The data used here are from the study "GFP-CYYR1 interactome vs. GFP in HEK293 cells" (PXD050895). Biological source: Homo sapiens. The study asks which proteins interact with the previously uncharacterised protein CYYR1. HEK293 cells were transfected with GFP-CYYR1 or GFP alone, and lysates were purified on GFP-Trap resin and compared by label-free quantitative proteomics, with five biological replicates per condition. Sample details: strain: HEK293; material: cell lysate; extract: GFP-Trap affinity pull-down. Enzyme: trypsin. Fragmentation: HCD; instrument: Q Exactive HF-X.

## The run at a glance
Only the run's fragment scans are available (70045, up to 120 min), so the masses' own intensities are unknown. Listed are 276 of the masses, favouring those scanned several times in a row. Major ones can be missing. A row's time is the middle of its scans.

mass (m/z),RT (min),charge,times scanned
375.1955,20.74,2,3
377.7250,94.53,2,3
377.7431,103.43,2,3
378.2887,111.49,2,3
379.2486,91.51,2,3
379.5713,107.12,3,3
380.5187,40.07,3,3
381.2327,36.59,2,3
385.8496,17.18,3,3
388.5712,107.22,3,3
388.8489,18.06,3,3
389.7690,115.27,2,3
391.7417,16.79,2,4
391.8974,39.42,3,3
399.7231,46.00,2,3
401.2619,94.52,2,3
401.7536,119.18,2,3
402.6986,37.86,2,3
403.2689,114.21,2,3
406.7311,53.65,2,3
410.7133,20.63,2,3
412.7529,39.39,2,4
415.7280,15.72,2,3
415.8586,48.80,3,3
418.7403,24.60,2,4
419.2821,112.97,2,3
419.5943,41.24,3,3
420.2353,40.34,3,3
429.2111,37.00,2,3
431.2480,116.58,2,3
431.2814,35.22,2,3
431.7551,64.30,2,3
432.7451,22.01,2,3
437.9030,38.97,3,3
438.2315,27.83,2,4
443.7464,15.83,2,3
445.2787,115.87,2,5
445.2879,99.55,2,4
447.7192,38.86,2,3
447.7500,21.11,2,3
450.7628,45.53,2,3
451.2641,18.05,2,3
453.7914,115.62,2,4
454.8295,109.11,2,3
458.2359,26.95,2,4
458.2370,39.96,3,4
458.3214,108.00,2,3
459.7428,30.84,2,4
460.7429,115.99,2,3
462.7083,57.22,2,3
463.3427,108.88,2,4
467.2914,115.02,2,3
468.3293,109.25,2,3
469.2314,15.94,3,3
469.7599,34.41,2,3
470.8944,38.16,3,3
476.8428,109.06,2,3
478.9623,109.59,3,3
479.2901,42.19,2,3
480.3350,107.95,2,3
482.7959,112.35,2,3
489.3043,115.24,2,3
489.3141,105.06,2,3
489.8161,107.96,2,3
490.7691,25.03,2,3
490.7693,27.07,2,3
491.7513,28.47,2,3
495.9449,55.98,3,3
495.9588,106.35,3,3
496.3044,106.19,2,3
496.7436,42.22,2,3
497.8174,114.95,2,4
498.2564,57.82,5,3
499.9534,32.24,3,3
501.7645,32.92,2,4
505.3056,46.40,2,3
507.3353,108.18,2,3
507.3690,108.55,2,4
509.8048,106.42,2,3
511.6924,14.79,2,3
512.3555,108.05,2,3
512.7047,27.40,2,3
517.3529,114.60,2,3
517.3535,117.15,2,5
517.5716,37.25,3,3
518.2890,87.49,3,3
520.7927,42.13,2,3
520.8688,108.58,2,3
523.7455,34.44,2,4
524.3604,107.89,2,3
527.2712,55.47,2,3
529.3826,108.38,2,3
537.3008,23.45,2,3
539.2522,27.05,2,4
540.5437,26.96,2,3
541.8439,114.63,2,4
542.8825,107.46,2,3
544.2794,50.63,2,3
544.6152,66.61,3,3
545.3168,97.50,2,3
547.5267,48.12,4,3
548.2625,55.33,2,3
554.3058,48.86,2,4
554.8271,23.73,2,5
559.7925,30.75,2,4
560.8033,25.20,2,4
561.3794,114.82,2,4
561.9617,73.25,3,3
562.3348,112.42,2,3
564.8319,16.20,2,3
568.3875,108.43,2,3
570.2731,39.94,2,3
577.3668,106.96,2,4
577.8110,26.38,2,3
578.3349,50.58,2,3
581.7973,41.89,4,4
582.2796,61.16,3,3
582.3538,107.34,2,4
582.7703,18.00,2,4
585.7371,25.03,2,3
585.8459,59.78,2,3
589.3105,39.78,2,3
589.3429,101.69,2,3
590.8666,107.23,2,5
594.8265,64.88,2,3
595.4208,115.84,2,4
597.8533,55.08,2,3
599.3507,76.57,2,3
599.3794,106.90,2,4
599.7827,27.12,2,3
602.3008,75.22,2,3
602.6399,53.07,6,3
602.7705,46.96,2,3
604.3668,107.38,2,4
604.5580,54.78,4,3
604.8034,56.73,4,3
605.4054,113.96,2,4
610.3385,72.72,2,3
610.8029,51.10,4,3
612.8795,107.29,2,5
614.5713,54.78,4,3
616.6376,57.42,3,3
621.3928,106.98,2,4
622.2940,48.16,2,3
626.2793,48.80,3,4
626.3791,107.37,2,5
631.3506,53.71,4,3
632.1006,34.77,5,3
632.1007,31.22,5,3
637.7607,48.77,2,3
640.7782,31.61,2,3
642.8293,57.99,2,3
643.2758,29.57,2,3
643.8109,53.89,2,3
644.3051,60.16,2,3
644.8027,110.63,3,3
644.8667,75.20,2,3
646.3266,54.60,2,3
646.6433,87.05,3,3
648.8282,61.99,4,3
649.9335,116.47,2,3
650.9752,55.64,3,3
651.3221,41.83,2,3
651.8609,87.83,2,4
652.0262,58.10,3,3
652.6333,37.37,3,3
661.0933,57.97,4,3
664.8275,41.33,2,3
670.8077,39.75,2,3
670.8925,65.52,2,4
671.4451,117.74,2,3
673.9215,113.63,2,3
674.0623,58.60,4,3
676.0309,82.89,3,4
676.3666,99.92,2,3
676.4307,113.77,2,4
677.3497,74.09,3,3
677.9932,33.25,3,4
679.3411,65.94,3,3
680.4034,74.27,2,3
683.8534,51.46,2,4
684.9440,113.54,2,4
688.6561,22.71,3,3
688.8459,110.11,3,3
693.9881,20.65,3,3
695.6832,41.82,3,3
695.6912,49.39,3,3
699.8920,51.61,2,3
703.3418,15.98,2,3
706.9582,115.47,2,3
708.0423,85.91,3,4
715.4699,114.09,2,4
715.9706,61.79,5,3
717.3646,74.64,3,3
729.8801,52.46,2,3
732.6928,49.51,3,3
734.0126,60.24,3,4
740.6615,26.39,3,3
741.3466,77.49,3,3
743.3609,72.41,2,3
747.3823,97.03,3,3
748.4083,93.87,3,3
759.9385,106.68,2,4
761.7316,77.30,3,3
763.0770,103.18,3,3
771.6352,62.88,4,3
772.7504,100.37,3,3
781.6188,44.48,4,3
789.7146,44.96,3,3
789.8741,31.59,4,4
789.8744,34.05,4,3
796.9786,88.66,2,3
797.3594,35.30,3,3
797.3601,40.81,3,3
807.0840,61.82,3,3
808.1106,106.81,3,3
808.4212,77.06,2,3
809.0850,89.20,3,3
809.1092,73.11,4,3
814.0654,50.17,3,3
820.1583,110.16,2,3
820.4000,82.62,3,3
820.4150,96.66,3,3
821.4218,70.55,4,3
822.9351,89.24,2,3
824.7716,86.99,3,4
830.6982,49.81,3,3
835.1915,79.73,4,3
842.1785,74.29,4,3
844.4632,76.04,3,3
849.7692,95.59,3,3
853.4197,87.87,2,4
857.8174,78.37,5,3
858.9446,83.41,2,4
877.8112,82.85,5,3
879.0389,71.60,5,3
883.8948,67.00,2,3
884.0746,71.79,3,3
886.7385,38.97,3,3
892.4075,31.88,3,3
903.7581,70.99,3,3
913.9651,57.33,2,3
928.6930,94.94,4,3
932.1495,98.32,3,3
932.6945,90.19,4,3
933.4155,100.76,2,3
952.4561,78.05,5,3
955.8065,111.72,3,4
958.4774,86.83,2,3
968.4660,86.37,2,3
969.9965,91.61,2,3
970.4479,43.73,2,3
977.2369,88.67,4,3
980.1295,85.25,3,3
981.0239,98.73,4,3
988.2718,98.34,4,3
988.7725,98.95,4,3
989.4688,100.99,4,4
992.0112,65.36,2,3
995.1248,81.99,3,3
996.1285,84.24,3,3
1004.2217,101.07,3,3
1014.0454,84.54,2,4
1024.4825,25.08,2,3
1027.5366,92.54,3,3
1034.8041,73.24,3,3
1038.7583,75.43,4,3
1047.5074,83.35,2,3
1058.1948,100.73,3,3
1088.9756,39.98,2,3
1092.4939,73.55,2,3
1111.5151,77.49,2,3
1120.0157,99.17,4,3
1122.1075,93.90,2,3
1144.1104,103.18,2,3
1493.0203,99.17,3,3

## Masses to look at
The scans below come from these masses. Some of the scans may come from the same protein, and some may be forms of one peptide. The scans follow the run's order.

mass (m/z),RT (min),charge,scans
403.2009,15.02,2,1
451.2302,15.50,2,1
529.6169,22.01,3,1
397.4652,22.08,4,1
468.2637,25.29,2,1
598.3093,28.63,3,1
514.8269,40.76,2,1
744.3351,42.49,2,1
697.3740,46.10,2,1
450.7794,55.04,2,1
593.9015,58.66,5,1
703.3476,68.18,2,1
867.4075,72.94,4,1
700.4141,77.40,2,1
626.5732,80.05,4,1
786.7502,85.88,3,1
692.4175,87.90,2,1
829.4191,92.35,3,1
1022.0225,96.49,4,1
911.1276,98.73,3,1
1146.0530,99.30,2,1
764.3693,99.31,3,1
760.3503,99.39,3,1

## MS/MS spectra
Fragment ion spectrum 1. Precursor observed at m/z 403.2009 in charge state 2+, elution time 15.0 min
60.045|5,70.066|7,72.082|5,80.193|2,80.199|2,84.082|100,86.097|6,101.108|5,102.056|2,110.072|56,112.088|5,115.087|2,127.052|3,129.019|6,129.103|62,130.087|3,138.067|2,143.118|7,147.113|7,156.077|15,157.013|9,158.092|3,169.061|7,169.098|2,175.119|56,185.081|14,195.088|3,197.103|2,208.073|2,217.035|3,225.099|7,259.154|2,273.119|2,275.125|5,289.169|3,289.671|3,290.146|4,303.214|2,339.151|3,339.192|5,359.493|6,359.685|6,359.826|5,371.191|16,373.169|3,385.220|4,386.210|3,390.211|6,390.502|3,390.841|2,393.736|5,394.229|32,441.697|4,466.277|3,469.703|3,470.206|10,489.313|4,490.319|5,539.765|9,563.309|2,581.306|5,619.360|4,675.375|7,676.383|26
Sequence: SHGYSVR
Confidence in the match: 0.80
Annotation:
* 175.119 = y1
* 110.072 = imm. H
* 225.099 = b2
* 359.685 = y6^2
* 112.088 = imm. R-NH3
* 60.045 = a1
* 72.082 = imm. V
* 581.306 = y5
* 158.092 = y1-NH3
* 197.103 = a2

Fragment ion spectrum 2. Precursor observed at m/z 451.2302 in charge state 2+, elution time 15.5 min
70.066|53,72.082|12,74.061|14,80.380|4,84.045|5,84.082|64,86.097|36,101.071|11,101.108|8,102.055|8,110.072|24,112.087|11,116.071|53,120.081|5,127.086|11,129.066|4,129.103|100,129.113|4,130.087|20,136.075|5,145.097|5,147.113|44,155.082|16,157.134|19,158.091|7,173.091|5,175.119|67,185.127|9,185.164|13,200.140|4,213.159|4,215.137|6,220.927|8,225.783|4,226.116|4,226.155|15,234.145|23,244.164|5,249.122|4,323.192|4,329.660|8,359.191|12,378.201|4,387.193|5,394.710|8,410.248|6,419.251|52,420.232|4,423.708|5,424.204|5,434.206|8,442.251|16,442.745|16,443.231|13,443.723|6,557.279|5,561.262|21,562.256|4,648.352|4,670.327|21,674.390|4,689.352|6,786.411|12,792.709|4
Sequence: unidentified

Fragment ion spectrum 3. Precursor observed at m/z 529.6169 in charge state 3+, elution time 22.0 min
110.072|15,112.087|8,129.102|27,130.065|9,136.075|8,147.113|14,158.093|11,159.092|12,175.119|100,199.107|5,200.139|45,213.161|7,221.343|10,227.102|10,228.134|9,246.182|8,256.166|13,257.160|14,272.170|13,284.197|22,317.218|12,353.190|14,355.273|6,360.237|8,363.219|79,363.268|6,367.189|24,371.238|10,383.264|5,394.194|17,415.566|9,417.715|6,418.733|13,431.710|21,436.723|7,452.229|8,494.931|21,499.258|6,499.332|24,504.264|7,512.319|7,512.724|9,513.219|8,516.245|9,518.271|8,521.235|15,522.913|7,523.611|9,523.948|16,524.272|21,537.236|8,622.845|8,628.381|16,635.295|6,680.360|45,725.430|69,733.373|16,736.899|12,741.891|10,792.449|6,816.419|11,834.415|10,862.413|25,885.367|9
Sequence: NLDRPHEPEKVPR
Confidence in the match: 0.99
Annotation:
* 175.119 = y1
* 363.219 = y6^2
* 725.430 = y6
* 200.139 = a2
* 680.360 = y11^2
* 862.413 = b7
* 367.189 = b6^2
* 499.332 = y4
* 431.710 = b7^2
* 733.373 = b6
* 523.948 = precursor-NH3^3
* 628.381 = y5
* 110.072 = imm. H
* 272.170 = y2
* 418.733 = y7-H2O^2
* 736.899 = y12^2
* 158.093 = y1-NH3
* 834.415 = a7
* 371.238 = y3
* 227.102 = int. EP
* 415.566 = y10^3
* 523.611 = precursor-H2O^3
* 228.134 = b2
* 622.845 = y10^2
* 112.087 = imm. R-NH3
* 499.258 = b4
* 199.107 = int. EP-CO

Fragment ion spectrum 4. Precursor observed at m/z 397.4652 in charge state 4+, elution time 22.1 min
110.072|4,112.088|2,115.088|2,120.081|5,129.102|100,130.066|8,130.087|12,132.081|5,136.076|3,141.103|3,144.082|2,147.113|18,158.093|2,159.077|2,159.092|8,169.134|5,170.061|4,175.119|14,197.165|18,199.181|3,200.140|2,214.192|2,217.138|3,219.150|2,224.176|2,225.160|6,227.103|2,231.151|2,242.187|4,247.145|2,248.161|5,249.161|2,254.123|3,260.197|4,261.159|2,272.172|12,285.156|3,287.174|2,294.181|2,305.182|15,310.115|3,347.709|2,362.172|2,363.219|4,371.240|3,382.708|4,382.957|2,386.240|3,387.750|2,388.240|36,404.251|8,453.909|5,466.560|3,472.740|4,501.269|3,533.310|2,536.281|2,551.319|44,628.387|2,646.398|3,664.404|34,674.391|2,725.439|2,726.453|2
Same neutral mass as scan 3, in a different charge state and at about the same time. Shared peaks include that scan's y1, y2, y3, y5, y6 and y6^2.
Sequence: NLDRPHEPEKVPR
Confidence in the match: 0.90
Annotation:
* 175.119 = y1
* 272.172 = y2
* 453.909 = y11^3
* 363.219 = y6^2
* 110.072 = imm. H
* 371.240 = y3
* 200.140 = a2
* 112.088 = imm. R-NH3
* 725.439 = y6
* 536.281 = y9-NH3^2
* 628.387 = y5
* 158.093 = y1-NH3
Another precursor seems to contribute: KIFVGTK (2+), giving y1 147.113, b2 242.187, y2 248.161, y3 305.182, y4 404.251, y5 551.319, b6 646.398, y6 664.404

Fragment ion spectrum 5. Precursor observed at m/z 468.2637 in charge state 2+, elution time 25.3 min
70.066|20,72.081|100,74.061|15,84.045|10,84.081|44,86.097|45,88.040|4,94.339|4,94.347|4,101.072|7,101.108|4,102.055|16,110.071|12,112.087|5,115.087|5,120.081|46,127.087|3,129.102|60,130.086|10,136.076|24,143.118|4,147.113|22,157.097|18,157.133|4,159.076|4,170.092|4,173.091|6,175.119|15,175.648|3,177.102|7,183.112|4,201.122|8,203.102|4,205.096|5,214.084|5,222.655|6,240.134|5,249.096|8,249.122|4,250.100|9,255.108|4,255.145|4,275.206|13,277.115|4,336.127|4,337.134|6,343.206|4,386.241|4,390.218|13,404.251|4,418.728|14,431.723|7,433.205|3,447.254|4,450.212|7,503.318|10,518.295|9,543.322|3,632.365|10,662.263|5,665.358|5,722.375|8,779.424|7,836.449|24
Sequence: VGFEVEKK
Confidence in the match: 0.99
Annotation:
* 72.081 = imm. V
* 129.102 = a2
* 120.081 = imm. F
* 84.081 = imm. K-NH3
* 836.449 = y7
* 147.113 = y1
* 157.097 = b2
* 102.055 = imm. E
* 418.728 = y7^2
* 275.206 = y2
* 390.218 = y6^2
* 84.045 = imm. E-H2O
* 632.365 = y5
* 503.318 = y4
* 130.086 = y1-NH3
* 779.424 = y6
* 177.102 = int. GF-CO
* 205.096 = int. GF
* 101.108 = imm. K
* 249.122 = int. FE-CO
* 277.115 = int. FE
* 386.241 = y3-H2O
* 404.251 = y3
* 433.205 = b4

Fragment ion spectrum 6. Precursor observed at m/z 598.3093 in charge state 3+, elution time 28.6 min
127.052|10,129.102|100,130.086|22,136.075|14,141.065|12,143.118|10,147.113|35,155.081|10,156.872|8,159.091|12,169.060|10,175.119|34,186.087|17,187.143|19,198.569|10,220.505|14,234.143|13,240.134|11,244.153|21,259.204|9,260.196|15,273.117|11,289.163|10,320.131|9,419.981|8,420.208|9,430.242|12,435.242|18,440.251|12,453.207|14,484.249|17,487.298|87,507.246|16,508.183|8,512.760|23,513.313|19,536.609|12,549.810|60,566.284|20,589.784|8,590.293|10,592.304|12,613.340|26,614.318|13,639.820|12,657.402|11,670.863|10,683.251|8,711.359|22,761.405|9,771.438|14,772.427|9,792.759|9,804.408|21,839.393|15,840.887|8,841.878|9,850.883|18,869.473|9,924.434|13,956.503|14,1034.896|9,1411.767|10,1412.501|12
Sequence: SDLHIKDDPDGIPSKR
Confidence in the match: 0.90
Annotation:
* 487.298 = y4
* 175.119 = y1
* 244.153 = y4^2
* 566.284 = b5
* 435.242 = y8^2
* 484.249 = y9-NH3^2
* 453.207 = b4
* 614.318 = y11^2
* 924.434 = b8
* 592.304 = precursor-H2O^3
* 657.402 = y6
* 670.863 = y12^2
* 772.427 = y7
* 869.473 = y8

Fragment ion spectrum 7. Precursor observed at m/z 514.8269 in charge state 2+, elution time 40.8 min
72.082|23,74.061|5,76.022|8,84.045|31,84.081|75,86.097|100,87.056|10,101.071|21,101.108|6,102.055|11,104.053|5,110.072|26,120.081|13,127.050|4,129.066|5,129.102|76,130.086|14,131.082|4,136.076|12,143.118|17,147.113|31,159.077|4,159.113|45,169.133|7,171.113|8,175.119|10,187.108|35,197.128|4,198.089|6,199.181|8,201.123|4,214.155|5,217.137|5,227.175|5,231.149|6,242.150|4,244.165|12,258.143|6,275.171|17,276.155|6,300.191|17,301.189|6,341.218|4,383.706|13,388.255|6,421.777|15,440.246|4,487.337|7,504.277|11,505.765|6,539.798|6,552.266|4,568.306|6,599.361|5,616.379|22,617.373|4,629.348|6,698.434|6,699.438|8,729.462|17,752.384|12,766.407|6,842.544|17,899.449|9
Sequence: SVLLEAIRK
Confidence in the match: 0.99
Annotation:
* 86.097 = imm. L/I
* 129.102 = y1-H2O
* 84.081 = imm. K-NH3
* 159.113 = a2
* 187.108 = b2
* 147.113 = y1
* 84.045 = imm. E-H2O
* 72.082 = imm. V
* 616.379 = y5
* 300.191 = b3
* 729.462 = y6
* 842.544 = y7
* 421.777 = y7^2
* 130.086 = y1-NH3
* 102.055 = imm. E
* 487.337 = y4
* 101.108 = imm. K

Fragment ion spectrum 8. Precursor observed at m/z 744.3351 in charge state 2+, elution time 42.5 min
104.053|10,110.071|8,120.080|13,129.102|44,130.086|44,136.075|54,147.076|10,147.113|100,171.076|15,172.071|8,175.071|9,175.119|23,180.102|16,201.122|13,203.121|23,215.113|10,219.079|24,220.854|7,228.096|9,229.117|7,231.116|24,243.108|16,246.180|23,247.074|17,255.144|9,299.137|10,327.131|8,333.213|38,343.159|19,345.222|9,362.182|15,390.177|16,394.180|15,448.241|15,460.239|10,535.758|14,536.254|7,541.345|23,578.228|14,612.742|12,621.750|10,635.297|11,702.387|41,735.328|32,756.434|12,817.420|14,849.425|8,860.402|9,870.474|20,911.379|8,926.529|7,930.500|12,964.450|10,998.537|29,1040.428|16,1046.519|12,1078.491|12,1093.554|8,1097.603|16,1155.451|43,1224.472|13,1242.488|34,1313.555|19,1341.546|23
Sequence: unassigned
Several fragments fit a peptide of similar m/z: GGGAFVQNSQPVAVR (2+), giving b3 172.071, y1 175.119, b4 243.108, y3 345.222, b5 390.177, y5 541.345, y7 756.434, y8 870.474, y9 998.537, y10 1097.603

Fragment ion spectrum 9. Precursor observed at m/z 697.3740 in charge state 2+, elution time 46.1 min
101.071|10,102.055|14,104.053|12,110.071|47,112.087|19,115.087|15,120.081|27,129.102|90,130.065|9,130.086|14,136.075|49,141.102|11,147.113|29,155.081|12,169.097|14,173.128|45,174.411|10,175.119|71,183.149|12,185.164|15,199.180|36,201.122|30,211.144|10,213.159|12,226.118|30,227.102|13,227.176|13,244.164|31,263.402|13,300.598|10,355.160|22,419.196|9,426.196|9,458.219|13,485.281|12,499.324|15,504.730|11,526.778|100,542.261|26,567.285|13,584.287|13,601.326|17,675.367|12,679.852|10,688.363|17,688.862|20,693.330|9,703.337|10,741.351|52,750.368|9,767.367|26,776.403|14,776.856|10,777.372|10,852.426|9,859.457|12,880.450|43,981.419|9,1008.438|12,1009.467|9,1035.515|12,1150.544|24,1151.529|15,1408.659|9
Sequence: LLDSLREQYTR
Confidence in the match: 0.99
Annotation:
* 526.778 = y8^2
* 175.119 = y1
* 136.075 = imm. Y
* 199.180 = a2
* 1150.544 = y9-NH3
* 688.862 = precursor-NH3^2
* 112.087 = imm. R-NH3
* 601.326 = b10-H2O^2
* 688.363 = precursor-H2O^2
* 102.055 = imm. E
* 227.176 = b2
* 584.287 = y9^2
* 567.285 = y4
* 1035.515 = y8-NH3
* 101.071 = imm. Q
* 852.426 = y6

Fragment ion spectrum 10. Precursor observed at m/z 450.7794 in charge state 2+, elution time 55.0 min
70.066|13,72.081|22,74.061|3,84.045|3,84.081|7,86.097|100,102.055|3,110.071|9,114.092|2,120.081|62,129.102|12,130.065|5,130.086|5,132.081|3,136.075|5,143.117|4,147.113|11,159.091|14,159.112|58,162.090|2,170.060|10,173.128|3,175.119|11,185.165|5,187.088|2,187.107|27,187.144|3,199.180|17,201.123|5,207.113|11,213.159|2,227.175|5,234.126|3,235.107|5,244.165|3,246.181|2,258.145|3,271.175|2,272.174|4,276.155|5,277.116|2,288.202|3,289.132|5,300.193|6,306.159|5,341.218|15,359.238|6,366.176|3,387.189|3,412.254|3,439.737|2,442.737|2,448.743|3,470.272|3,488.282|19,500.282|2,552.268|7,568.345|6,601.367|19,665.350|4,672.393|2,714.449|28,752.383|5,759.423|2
Compared with scan 7, the neutral mass is about 128.10 Da lighter. The peaks in common include scan 7's b2 and b3. Shifted by that mass: that scan's y4 to 359.238 (y3 here), y5 to 488.282 (y4 here), y6 to 601.367 (y5 here), y7 to 714.449 (y6 here).
Sequence: SVLLEAIR
Confidence in the match: 0.99
Annotation:
* 86.097 = imm. L/I
* 159.112 = a2
* 714.449 = y6
* 187.107 = b2
* 72.081 = imm. V
* 488.282 = y4
* 601.367 = y5
* 199.180 = int. LL-CO
* 175.119 = y1
* 359.238 = y3
* 300.193 = b3
* 185.165 = int. VL-CO
* 227.175 = int. LL
* 84.045 = imm. E-H2O
* 288.202 = y2
* 470.272 = y4-H2O
* 102.055 = imm. E
* 213.159 = int. VL
* 271.175 = y2-NH3

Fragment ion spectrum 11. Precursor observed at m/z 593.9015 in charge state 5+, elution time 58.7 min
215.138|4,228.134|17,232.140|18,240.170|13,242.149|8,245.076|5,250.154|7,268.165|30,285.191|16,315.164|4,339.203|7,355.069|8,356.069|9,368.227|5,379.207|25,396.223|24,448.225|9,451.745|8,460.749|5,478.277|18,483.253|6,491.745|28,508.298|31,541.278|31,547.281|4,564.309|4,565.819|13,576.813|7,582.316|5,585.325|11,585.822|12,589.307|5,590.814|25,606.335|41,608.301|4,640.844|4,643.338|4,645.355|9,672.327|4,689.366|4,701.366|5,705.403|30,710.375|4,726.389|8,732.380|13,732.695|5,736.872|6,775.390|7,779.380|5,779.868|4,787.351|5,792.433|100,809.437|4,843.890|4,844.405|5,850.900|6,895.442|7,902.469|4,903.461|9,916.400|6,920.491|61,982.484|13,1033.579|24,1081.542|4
Sequence: NLSSQLQTGRDLEDEVVVSYSHPHVR
Confidence in the match: 0.99
Annotation:
* 541.278 = y9^2
* 508.298 = y4
* 491.745 = y8^2
* 590.814 = y10^2
* 228.134 = b2
* 732.380 = y6
* 982.484 = y8
* 645.355 = y5
* 448.225 = y7^2
* 895.442 = y7
* 779.380 = b14^2
* 589.307 = y15^3
* 315.164 = b3
* 643.338 = b6
* 1081.542 = y9
* 843.890 = b15^2
Another precursor seems to contribute: GPLQSVQVFGR (2+), giving y2 232.140, b3 268.165, y3 379.207, b4 396.223, y4 478.277, b5 483.253, y5 606.335, y6 705.403, b7 710.375, y7 792.433, y8 920.491, y9 1033.579

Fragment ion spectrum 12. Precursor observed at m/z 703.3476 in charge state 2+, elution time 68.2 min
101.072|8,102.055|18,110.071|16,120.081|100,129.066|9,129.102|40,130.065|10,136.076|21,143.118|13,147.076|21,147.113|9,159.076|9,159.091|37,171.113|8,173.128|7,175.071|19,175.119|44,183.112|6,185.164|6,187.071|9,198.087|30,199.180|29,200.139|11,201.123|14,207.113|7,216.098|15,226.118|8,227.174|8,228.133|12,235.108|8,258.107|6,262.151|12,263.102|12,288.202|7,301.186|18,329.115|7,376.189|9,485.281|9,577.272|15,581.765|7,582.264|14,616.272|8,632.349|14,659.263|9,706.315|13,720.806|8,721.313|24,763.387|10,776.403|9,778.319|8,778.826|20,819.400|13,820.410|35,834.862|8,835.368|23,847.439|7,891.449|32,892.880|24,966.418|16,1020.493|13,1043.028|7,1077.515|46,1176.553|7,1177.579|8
Sequence: ASGLGEAGMSAWLR
Confidence in the match: 0.99
Annotation:
* 1077.515 = y10
* 175.119 = y1
* 159.091 = imm. W
* 820.410 = y7
* 891.449 = y8
* 198.087 = b3-H2O
* 102.055 = imm. E
* 216.098 = b3
* 632.349 = y5
* 1020.493 = y9
* 228.133 = int. GLG
* 763.387 = y6
* 159.076 = b2
* 288.202 = y2
* 258.107 = int. GEA
Another precursor seems to contribute: LLWANKPDKLQQAKDEILEWESR (4+), giving b2 227.174, y2 262.151, y4 577.272, y5 706.315, y6 819.400, y9 1176.553

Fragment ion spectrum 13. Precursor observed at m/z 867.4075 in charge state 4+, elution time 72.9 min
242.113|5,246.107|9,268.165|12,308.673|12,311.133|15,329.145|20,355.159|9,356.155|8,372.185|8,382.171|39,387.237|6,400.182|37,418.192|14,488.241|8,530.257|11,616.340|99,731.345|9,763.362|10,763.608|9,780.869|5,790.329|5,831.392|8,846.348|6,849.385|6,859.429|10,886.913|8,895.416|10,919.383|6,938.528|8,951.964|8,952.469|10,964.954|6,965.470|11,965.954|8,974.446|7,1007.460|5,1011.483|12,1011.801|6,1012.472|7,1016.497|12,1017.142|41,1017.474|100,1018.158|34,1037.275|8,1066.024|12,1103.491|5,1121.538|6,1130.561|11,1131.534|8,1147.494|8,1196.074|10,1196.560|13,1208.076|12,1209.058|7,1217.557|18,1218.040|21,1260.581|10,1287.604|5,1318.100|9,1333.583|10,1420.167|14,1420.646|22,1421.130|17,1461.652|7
Sequence: SGTTAPLGFDEMEVEIQTVKTEEDQDPRTDK
Confidence in the match: 0.99
Annotation:
* 1017.474 = y26^3+i
* 616.340 = y5
* 1017.142 = y26^3
* 400.182 = b5-H2O
* 329.145 = b4-H2O
* 1420.167 = y24^2
* 418.192 = b5
* 1066.024 = y18^2
* 1016.497 = y17^2
* 308.673 = y5^2
* 268.165 = int. PLG
* 1130.561 = y19^2
* 530.257 = int. PLGFD
* 1333.583 = y11
* 859.429 = y7
* 952.469 = y16^2+i
* 895.416 = y15^2
* 1196.074 = y20^2
* 1260.581 = y21^2
* 1318.100 = y22^2
* 246.107 = b3
* 731.345 = y12^2
* 831.392 = y14^2
* 951.964 = y16^2
* 886.913 = y15-NH3^2
* 974.446 = y8
* 1121.538 = y19-H2O^2
* 1103.491 = y9
* 780.869 = y13^2

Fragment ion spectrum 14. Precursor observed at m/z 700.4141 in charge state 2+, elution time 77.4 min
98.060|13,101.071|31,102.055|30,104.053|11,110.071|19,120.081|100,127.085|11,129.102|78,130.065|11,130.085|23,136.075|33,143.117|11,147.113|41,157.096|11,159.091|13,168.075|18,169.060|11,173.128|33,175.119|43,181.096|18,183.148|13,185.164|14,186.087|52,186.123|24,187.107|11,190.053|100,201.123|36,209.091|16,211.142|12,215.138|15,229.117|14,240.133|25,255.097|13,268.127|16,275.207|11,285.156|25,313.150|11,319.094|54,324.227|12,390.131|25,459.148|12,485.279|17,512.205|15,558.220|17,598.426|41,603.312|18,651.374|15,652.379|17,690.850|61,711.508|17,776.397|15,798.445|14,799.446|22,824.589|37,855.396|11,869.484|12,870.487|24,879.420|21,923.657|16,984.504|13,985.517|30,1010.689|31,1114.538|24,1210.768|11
Sequence: [Acetyl]-M[Oxidation]EASVILPILKK
Confidence in the match: 0.99
Annotation:
* 190.053 = b1
* 129.102 = y1-H2O
* 319.094 = b2
* 147.113 = y1
* 598.426 = y5
* 824.589 = y7
* 1010.689 = y9
* 102.055 = imm. E
* 390.131 = b3
* 130.085 = y1-NH3
* 558.220 = b5-H2O
* 711.508 = y6
* 923.657 = y8
* 255.097 = b2-CH4SO
* 459.148 = b4-H2O
* 324.227 = int. ILP
* 1210.768 = y11
* 275.207 = y2
* 104.053 = imm. M

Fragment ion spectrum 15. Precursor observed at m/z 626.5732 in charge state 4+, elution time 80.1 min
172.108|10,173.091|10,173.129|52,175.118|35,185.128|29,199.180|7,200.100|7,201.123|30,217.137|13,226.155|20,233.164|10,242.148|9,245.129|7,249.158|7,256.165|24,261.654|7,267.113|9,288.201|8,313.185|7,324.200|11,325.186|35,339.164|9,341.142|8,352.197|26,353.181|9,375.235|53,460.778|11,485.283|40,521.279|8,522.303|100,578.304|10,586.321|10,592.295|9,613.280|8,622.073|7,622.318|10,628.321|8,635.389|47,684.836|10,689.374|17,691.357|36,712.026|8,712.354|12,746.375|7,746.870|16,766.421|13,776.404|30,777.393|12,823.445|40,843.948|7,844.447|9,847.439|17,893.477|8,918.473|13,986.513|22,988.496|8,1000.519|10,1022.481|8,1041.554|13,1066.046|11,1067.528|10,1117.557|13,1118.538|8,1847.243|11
Sequence: QAGIPKEEEYKLMYGMLFSIR
Confidence in the match: 0.99
Annotation:
* 522.303 = y4
* 375.235 = y3
* 635.389 = y5
* 823.445 = y7
* 175.118 = y1
* 352.197 = b4-H2O
* 986.513 = y8
* 766.421 = y6
* 1117.557 = y9
* 712.354 = y17^3+i
* 172.108 = a2
* 622.318 = precursor-NH3^4
* 1067.528 = y17^2
* 353.181 = b4-NH3
* 242.148 = int. AGI
* 628.321 = b11-H2O^2
* 613.280 = int. PKEEE
* 712.026 = y17^3
* 288.201 = y2
* 200.100 = b2
* 622.073 = precursor-H2O^4
* 261.654 = y4^2

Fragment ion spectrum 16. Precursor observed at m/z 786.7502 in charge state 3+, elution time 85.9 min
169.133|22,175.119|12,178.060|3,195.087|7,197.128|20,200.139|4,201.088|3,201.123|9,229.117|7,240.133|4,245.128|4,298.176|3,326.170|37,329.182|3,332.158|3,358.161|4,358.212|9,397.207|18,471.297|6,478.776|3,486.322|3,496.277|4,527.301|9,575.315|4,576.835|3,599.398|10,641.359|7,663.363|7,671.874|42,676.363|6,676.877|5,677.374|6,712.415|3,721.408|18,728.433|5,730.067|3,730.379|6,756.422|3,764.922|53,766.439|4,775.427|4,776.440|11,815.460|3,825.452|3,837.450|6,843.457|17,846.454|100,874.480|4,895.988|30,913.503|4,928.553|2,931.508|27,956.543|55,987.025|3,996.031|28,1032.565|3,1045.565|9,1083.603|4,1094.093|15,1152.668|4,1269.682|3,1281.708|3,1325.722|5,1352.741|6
Sequence: AKEFTGIDNLWGIHPFFIPR
Confidence in the match: 0.90
Annotation:
* 175.119 = y1
* 776.440 = y6
* 730.379 = b7-NH3
* 200.139 = b2
* 913.503 = y7
* 1083.603 = y9
* 329.182 = b3
* 1269.682 = y10
Another precursor seems to contribute: DLEKPFLLPVEAVYSVPGRGTVVTGTLER (4+), giving b2 229.117, b3 358.161, y5 575.315, y6 676.363, y7 775.427, b7 843.457, b8 956.543, y10 1032.565, b10 1152.668, b11 1281.708, b12 1352.741

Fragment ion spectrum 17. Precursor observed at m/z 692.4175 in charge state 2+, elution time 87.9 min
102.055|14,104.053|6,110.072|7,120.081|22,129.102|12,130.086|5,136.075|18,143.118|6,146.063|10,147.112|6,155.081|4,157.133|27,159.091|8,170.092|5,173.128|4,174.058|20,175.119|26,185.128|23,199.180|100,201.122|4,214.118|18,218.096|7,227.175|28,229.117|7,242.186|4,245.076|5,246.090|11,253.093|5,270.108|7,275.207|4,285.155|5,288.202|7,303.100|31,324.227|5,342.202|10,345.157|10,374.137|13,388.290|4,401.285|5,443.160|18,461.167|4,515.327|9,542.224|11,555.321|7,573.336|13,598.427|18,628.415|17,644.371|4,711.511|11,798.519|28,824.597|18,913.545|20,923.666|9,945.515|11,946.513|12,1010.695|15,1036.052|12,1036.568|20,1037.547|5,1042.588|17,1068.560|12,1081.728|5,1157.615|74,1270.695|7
Against scan 14, this peptide measures about 15.99 Da lighter. The peaks in common include scan 14's y1, y2, y5, y6, y7, y8 and y9. Moved by the same mass: scan 14's b1 to 174.058, b2 to 303.100, b3 to 374.137.
Sequence: [Acetyl]-MEASVILPILKK
Confidence in the match: 0.99
Annotation:
* 303.100 = b2
* 174.058 = b1
* 598.427 = y5
* 443.160 = b4-H2O
* 824.597 = y7
* 1010.695 = y9
* 102.055 = imm. E
* 374.137 = b3
* 129.102 = y1-H2O
* 711.511 = y6
* 542.224 = b5-H2O
* 146.063 = a1
* 923.666 = y8
* 147.112 = y1
* 104.053 = imm. M
* 1081.728 = y10
* 324.227 = int. ILP
* 130.086 = y1-NH3
* 275.207 = y2
* 388.290 = y3
* 461.167 = b4
Another precursor seems to contribute: IIDEDGLLNLIR (2+), giving y1 175.119, b2 227.175, y2 288.202, b3 342.202, y3 401.285, y4 515.327, y5 628.415, y7 798.519, y8 913.545, y9 1042.588, y10 1157.615, y11 1270.695

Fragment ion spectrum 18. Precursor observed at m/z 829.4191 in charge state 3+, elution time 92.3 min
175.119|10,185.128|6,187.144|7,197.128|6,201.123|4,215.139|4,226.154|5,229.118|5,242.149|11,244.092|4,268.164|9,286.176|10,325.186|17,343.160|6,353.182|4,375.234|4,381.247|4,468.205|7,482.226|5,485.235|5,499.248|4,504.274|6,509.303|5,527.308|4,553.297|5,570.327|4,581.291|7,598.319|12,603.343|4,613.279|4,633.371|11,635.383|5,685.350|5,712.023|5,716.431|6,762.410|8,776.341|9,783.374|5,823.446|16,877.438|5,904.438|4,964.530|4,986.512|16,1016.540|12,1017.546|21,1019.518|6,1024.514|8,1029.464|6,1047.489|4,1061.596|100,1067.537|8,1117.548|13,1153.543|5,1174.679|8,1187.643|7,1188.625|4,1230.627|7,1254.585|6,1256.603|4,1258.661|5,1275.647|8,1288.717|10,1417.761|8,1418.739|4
Compared with scan 15, the neutral mass is about 17.03 Da lighter. Recurring here: scan 15's y1, y3, y5, y7, y8, y9 and y17^2.
Sequence: [Gln->pyro-Glu]-QAGIPKEEEYKLMYGMLFSIR
Confidence in the match: 0.90
Annotation:
* 325.186 = a4
* 986.512 = y8
* 823.446 = y7
* 1117.548 = y9
* 175.119 = y1
* 1067.537 = y17^2
* 1230.627 = y10
* 685.350 = b12^2
* 635.383 = y5
* 353.182 = b4
* 1047.489 = b18-H2O^2
* 375.234 = y3
* 1256.603 = b11
Another precursor seems to contribute: AAVENLPTFLVELSR (2+), giving b3 242.149, b5 485.235, y4 504.274, b6 598.319, y5 603.343, y6 716.431, y9 1061.596, y10 1174.679, y11 1288.717, y12 1417.761

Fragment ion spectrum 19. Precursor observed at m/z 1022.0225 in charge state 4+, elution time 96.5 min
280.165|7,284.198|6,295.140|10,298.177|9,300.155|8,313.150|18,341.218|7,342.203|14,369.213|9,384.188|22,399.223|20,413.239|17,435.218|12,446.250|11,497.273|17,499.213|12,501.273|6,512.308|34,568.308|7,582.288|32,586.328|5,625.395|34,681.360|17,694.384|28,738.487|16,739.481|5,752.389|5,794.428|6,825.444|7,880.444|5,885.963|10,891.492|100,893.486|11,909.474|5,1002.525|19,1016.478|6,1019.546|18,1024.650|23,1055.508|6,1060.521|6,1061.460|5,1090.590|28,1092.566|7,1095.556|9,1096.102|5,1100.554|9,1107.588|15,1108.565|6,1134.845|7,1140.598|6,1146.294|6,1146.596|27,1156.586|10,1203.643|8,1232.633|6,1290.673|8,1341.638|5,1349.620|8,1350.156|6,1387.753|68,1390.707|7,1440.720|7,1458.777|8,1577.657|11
Sequence: IDLAVLLGKTPSTMENDSSNLDPSQAPSLAQPLVFSNSK
Confidence in the match: 0.90
Annotation:
* 891.492 = y8
* 1387.753 = y13
* 625.395 = b6
* 512.308 = b5
* 582.288 = y5
* 694.384 = y13^2
* 1090.590 = y10
* 1024.650 = b10
* 384.188 = int. PSQA
* 399.223 = int. DLAV
* 1002.525 = y9-NH3
* 1019.546 = y9
* 313.150 = int. PSQ
* 497.273 = int. PSLAQ
* 413.239 = b4
* 681.360 = y6
* 738.487 = b7
* 342.203 = b3
* 435.218 = y4
* 446.250 = y8^2
* 885.963 = y17^2
* 295.140 = int. PSQ-H2O
* 369.213 = int. APSL
* 298.177 = int. PSL
* 1100.554 = b21^2
* 300.155 = int. DLA
* 1458.777 = y14
* 280.165 = int. PSL-H2O
* 501.273 = y9-H2O^2
* 284.198 = int. LAV
* 794.428 = y7

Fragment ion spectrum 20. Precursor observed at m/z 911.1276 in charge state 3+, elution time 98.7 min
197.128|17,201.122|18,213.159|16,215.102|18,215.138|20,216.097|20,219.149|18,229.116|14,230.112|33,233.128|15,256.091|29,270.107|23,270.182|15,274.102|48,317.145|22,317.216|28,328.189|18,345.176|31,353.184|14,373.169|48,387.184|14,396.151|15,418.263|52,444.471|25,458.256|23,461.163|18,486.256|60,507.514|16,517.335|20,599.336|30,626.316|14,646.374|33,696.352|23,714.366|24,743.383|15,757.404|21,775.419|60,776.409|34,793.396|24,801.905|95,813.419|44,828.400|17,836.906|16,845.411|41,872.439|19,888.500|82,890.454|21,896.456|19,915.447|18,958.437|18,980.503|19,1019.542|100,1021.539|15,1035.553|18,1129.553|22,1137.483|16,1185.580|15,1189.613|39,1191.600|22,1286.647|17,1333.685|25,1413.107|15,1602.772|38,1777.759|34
Sequence: ASDVLLDVTQSPGDGSGLMLEEVTGLK
Confidence in the match: 0.99
Annotation:
* 1019.542 = y9
* 801.905 = y16^2
* 888.500 = y8
* 775.419 = y7
* 486.256 = b5
* 418.263 = y4
* 274.102 = b3
* 373.169 = b4
* 813.419 = b8
* 845.411 = y17^2
* 646.374 = y6
* 230.112 = int. TQ
* 345.176 = a4
* 599.336 = b6
* 256.091 = b3-H2O
* 317.216 = y3
* 1333.685 = y13
* 714.366 = b7
* 793.396 = y16-NH3^2
* 696.352 = b7-H2O
* 270.107 = int. PGD
* 458.256 = a5
* 1129.553 = b11
* 317.145 = int. TQS
* 757.404 = y7-H2O
* 517.335 = y5
* 216.097 = int. QS
* 896.456 = b9-H2O
* 215.102 = int. DV
* 201.122 = y4-NH3^2
* 213.159 = int. VL
* 836.906 = y17-NH3^2
* 229.116 = int. LD
* 387.184 = int. EVTG

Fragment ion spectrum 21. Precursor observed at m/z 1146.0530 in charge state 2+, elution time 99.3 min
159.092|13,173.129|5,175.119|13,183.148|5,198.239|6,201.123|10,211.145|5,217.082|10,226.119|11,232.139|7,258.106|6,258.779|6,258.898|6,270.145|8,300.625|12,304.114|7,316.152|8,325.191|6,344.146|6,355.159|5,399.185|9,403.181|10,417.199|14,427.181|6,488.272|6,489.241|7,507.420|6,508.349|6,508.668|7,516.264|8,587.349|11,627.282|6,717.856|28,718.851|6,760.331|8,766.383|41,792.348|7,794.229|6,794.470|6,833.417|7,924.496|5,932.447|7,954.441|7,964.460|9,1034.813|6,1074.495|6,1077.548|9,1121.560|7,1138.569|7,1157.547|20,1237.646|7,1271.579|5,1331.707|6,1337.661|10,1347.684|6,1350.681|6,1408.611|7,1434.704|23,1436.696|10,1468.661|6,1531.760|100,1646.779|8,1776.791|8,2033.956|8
Sequence: LSSEVEDPPPYLMMDELLGR
Confidence in the match: 0.99
Annotation:
* 1531.760 = y13
* 766.383 = y13^2
* 717.856 = y12^2
* 1434.704 = y12
* 417.199 = b4
* 175.119 = y1
* 587.349 = y5
* 201.123 = b2
* 403.181 = int. SSEV
* 217.082 = int. SE
* 1337.661 = y11
* 1077.548 = y9
* 399.185 = b4-H2O
* 964.460 = y8
* 1646.779 = y14
* 316.152 = int. SEV
* 760.331 = b7
* 516.264 = b5
* 270.145 = b3-H2O
* 232.139 = y2
* 833.417 = y7
* 304.114 = int. SSE
* 954.441 = b9
* 488.272 = a5
* 344.146 = int. VED
* 173.129 = a2

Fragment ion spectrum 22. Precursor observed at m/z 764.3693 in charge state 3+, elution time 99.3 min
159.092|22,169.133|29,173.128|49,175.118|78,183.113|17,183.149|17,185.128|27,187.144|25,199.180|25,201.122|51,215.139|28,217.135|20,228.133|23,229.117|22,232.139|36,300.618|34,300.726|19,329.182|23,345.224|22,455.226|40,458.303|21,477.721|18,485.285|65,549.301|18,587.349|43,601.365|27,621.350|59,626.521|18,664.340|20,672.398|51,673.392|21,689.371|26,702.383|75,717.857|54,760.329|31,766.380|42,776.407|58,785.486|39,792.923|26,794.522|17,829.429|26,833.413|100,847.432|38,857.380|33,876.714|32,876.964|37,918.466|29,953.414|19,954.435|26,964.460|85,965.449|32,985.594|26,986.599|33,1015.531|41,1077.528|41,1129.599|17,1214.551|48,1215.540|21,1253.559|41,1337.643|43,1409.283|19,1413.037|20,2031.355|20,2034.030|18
The same neutral mass as scan 21, at another charge and at about the same time. Recurring here: scan 21's y2, y5, y7, y8, y9, y11, y12^2 and y13^2.
Sequence: LSSEVEDPPPYLMMDELLGR
Confidence in the match: 0.99
Annotation:
* 833.413 = y7
* 964.460 = y8
* 175.118 = y1
* 702.383 = y6
* 717.857 = y12^2
* 201.122 = b2
* 173.128 = a2
* 1214.551 = b11
* 1337.643 = y11
* 587.349 = y5
* 766.380 = y13^2
* 1077.528 = y9
* 455.226 = int. PPPY
* 232.139 = y2
* 857.380 = b8
* 760.329 = b7
* 954.435 = b9
* 345.224 = y3
* 229.117 = int. EV
* 458.303 = y4
* 183.113 = b2-H2O

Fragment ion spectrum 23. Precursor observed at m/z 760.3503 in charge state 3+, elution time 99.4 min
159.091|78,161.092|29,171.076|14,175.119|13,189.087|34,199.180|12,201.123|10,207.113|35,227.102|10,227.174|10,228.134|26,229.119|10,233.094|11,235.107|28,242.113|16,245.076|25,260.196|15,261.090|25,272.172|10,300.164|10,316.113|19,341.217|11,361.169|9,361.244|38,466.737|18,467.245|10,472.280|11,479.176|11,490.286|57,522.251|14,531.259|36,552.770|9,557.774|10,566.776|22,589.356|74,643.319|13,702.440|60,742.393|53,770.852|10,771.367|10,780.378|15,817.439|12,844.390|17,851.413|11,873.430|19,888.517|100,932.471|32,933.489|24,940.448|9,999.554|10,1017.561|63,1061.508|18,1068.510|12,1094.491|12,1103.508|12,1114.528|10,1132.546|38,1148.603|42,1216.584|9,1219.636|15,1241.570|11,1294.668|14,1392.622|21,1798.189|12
Sequence: YAEDIFGELFNEAHSFSFR
Confidence in the match: 0.90
Annotation:
* 207.113 = a2
* 235.107 = b2
* 844.390 = y14^2
* 780.378 = y6
* 175.119 = y1
* 643.319 = y5
* 1094.491 = y9
* 479.176 = b4
* 851.413 = y7
* 1241.570 = y10
Another precursor seems to contribute: TSATKGTGLDEAMEWLVETLK (3+), giving b2 189.087, y2 260.196, b4 361.169, y3 361.244, y4 490.286, y5 589.356, y6 702.440, b9 817.439, y7 888.517, b10 932.471, y8 1017.561, b11 1061.508, b12 1132.546, y9 1148.603, y10 1219.636, b14 1392.622

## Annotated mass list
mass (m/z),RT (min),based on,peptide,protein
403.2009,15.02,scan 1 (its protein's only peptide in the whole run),SHGYSVR (uncertain),"SLC26A1, if the peptide is right (rests on one peptide)"
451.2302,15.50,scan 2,unassigned,-
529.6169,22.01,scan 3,NLDRPHEPEKVPR,WASF1
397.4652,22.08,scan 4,NLDRPHEPEKVPR,WASF1
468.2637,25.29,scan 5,VGFEVEKK,ATXN10
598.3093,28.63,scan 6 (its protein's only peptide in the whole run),SDLHIKDDPDGIPSKR,ZMIZ1 (rests on one peptide)
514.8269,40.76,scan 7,SVLLEAIRK,WASF1
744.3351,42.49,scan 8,unassigned,-
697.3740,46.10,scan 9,LLDSLREQYTR,SESTD1
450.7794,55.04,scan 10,SVLLEAIR,WASF1
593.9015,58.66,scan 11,NLSSQLQTGRDLEDEVVVSYSHPHVR,MDN1
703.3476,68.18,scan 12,ASGLGEAGMSAWLR,INPPL1
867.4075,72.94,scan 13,SGTTAPLGFDEMEVEIQTVKTEEDQDPRTDK,MDN1
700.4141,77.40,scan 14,[Acetyl]-M[Oxidation]EASVILPILKK,SESTD1
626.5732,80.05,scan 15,QAGIPKEEEYKLMYGMLFSIR,TRAPPC1
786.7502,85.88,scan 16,AKEFTGIDNLWGIHPFFIPR,MDN1
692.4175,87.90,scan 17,[Acetyl]-MEASVILPILKK,SESTD1
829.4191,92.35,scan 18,[Gln->pyro-Glu]-QAGIPKEEEYKLMYGMLFSIR,TRAPPC1
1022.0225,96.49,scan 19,IDLAVLLGKTPSTMENDSSNLDPSQAPSLAQPLVFSNSK,UBAP2L
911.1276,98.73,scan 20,ASDVLLDVTQSPGDGSGLMLEEVTGLK,AFG2A
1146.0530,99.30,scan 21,LSSEVEDPPPYLMMDELLGR,CDK5RAP1
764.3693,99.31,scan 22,LSSEVEDPPPYLMMDELLGR,CDK5RAP1
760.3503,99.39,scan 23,YAEDIFGELFNEAHSFSFR,WASF1

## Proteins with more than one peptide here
- Scans 3, 4, 7, 10 and 23: 4 peptides of Actin-binding protein WASF1 (WASF1, Q92558). These scans cover residues 47-65, 183-195 and 499-507 of its 559 residues.
- Scans 9, 14 and 17: 2 peptides of SEC14 domain and spectrin repeat-containing protein 1 (SESTD1, Q86VW0). These scans cover residues 1-12 and 250-260 of its 696 residues.
- Scans 11, 13 and 16: 3 peptides of Midasin (MDN1, Q9NU22). These scans cover residues 1694-1713, 3269-3294 and 5214-5244 of its 5596 residues.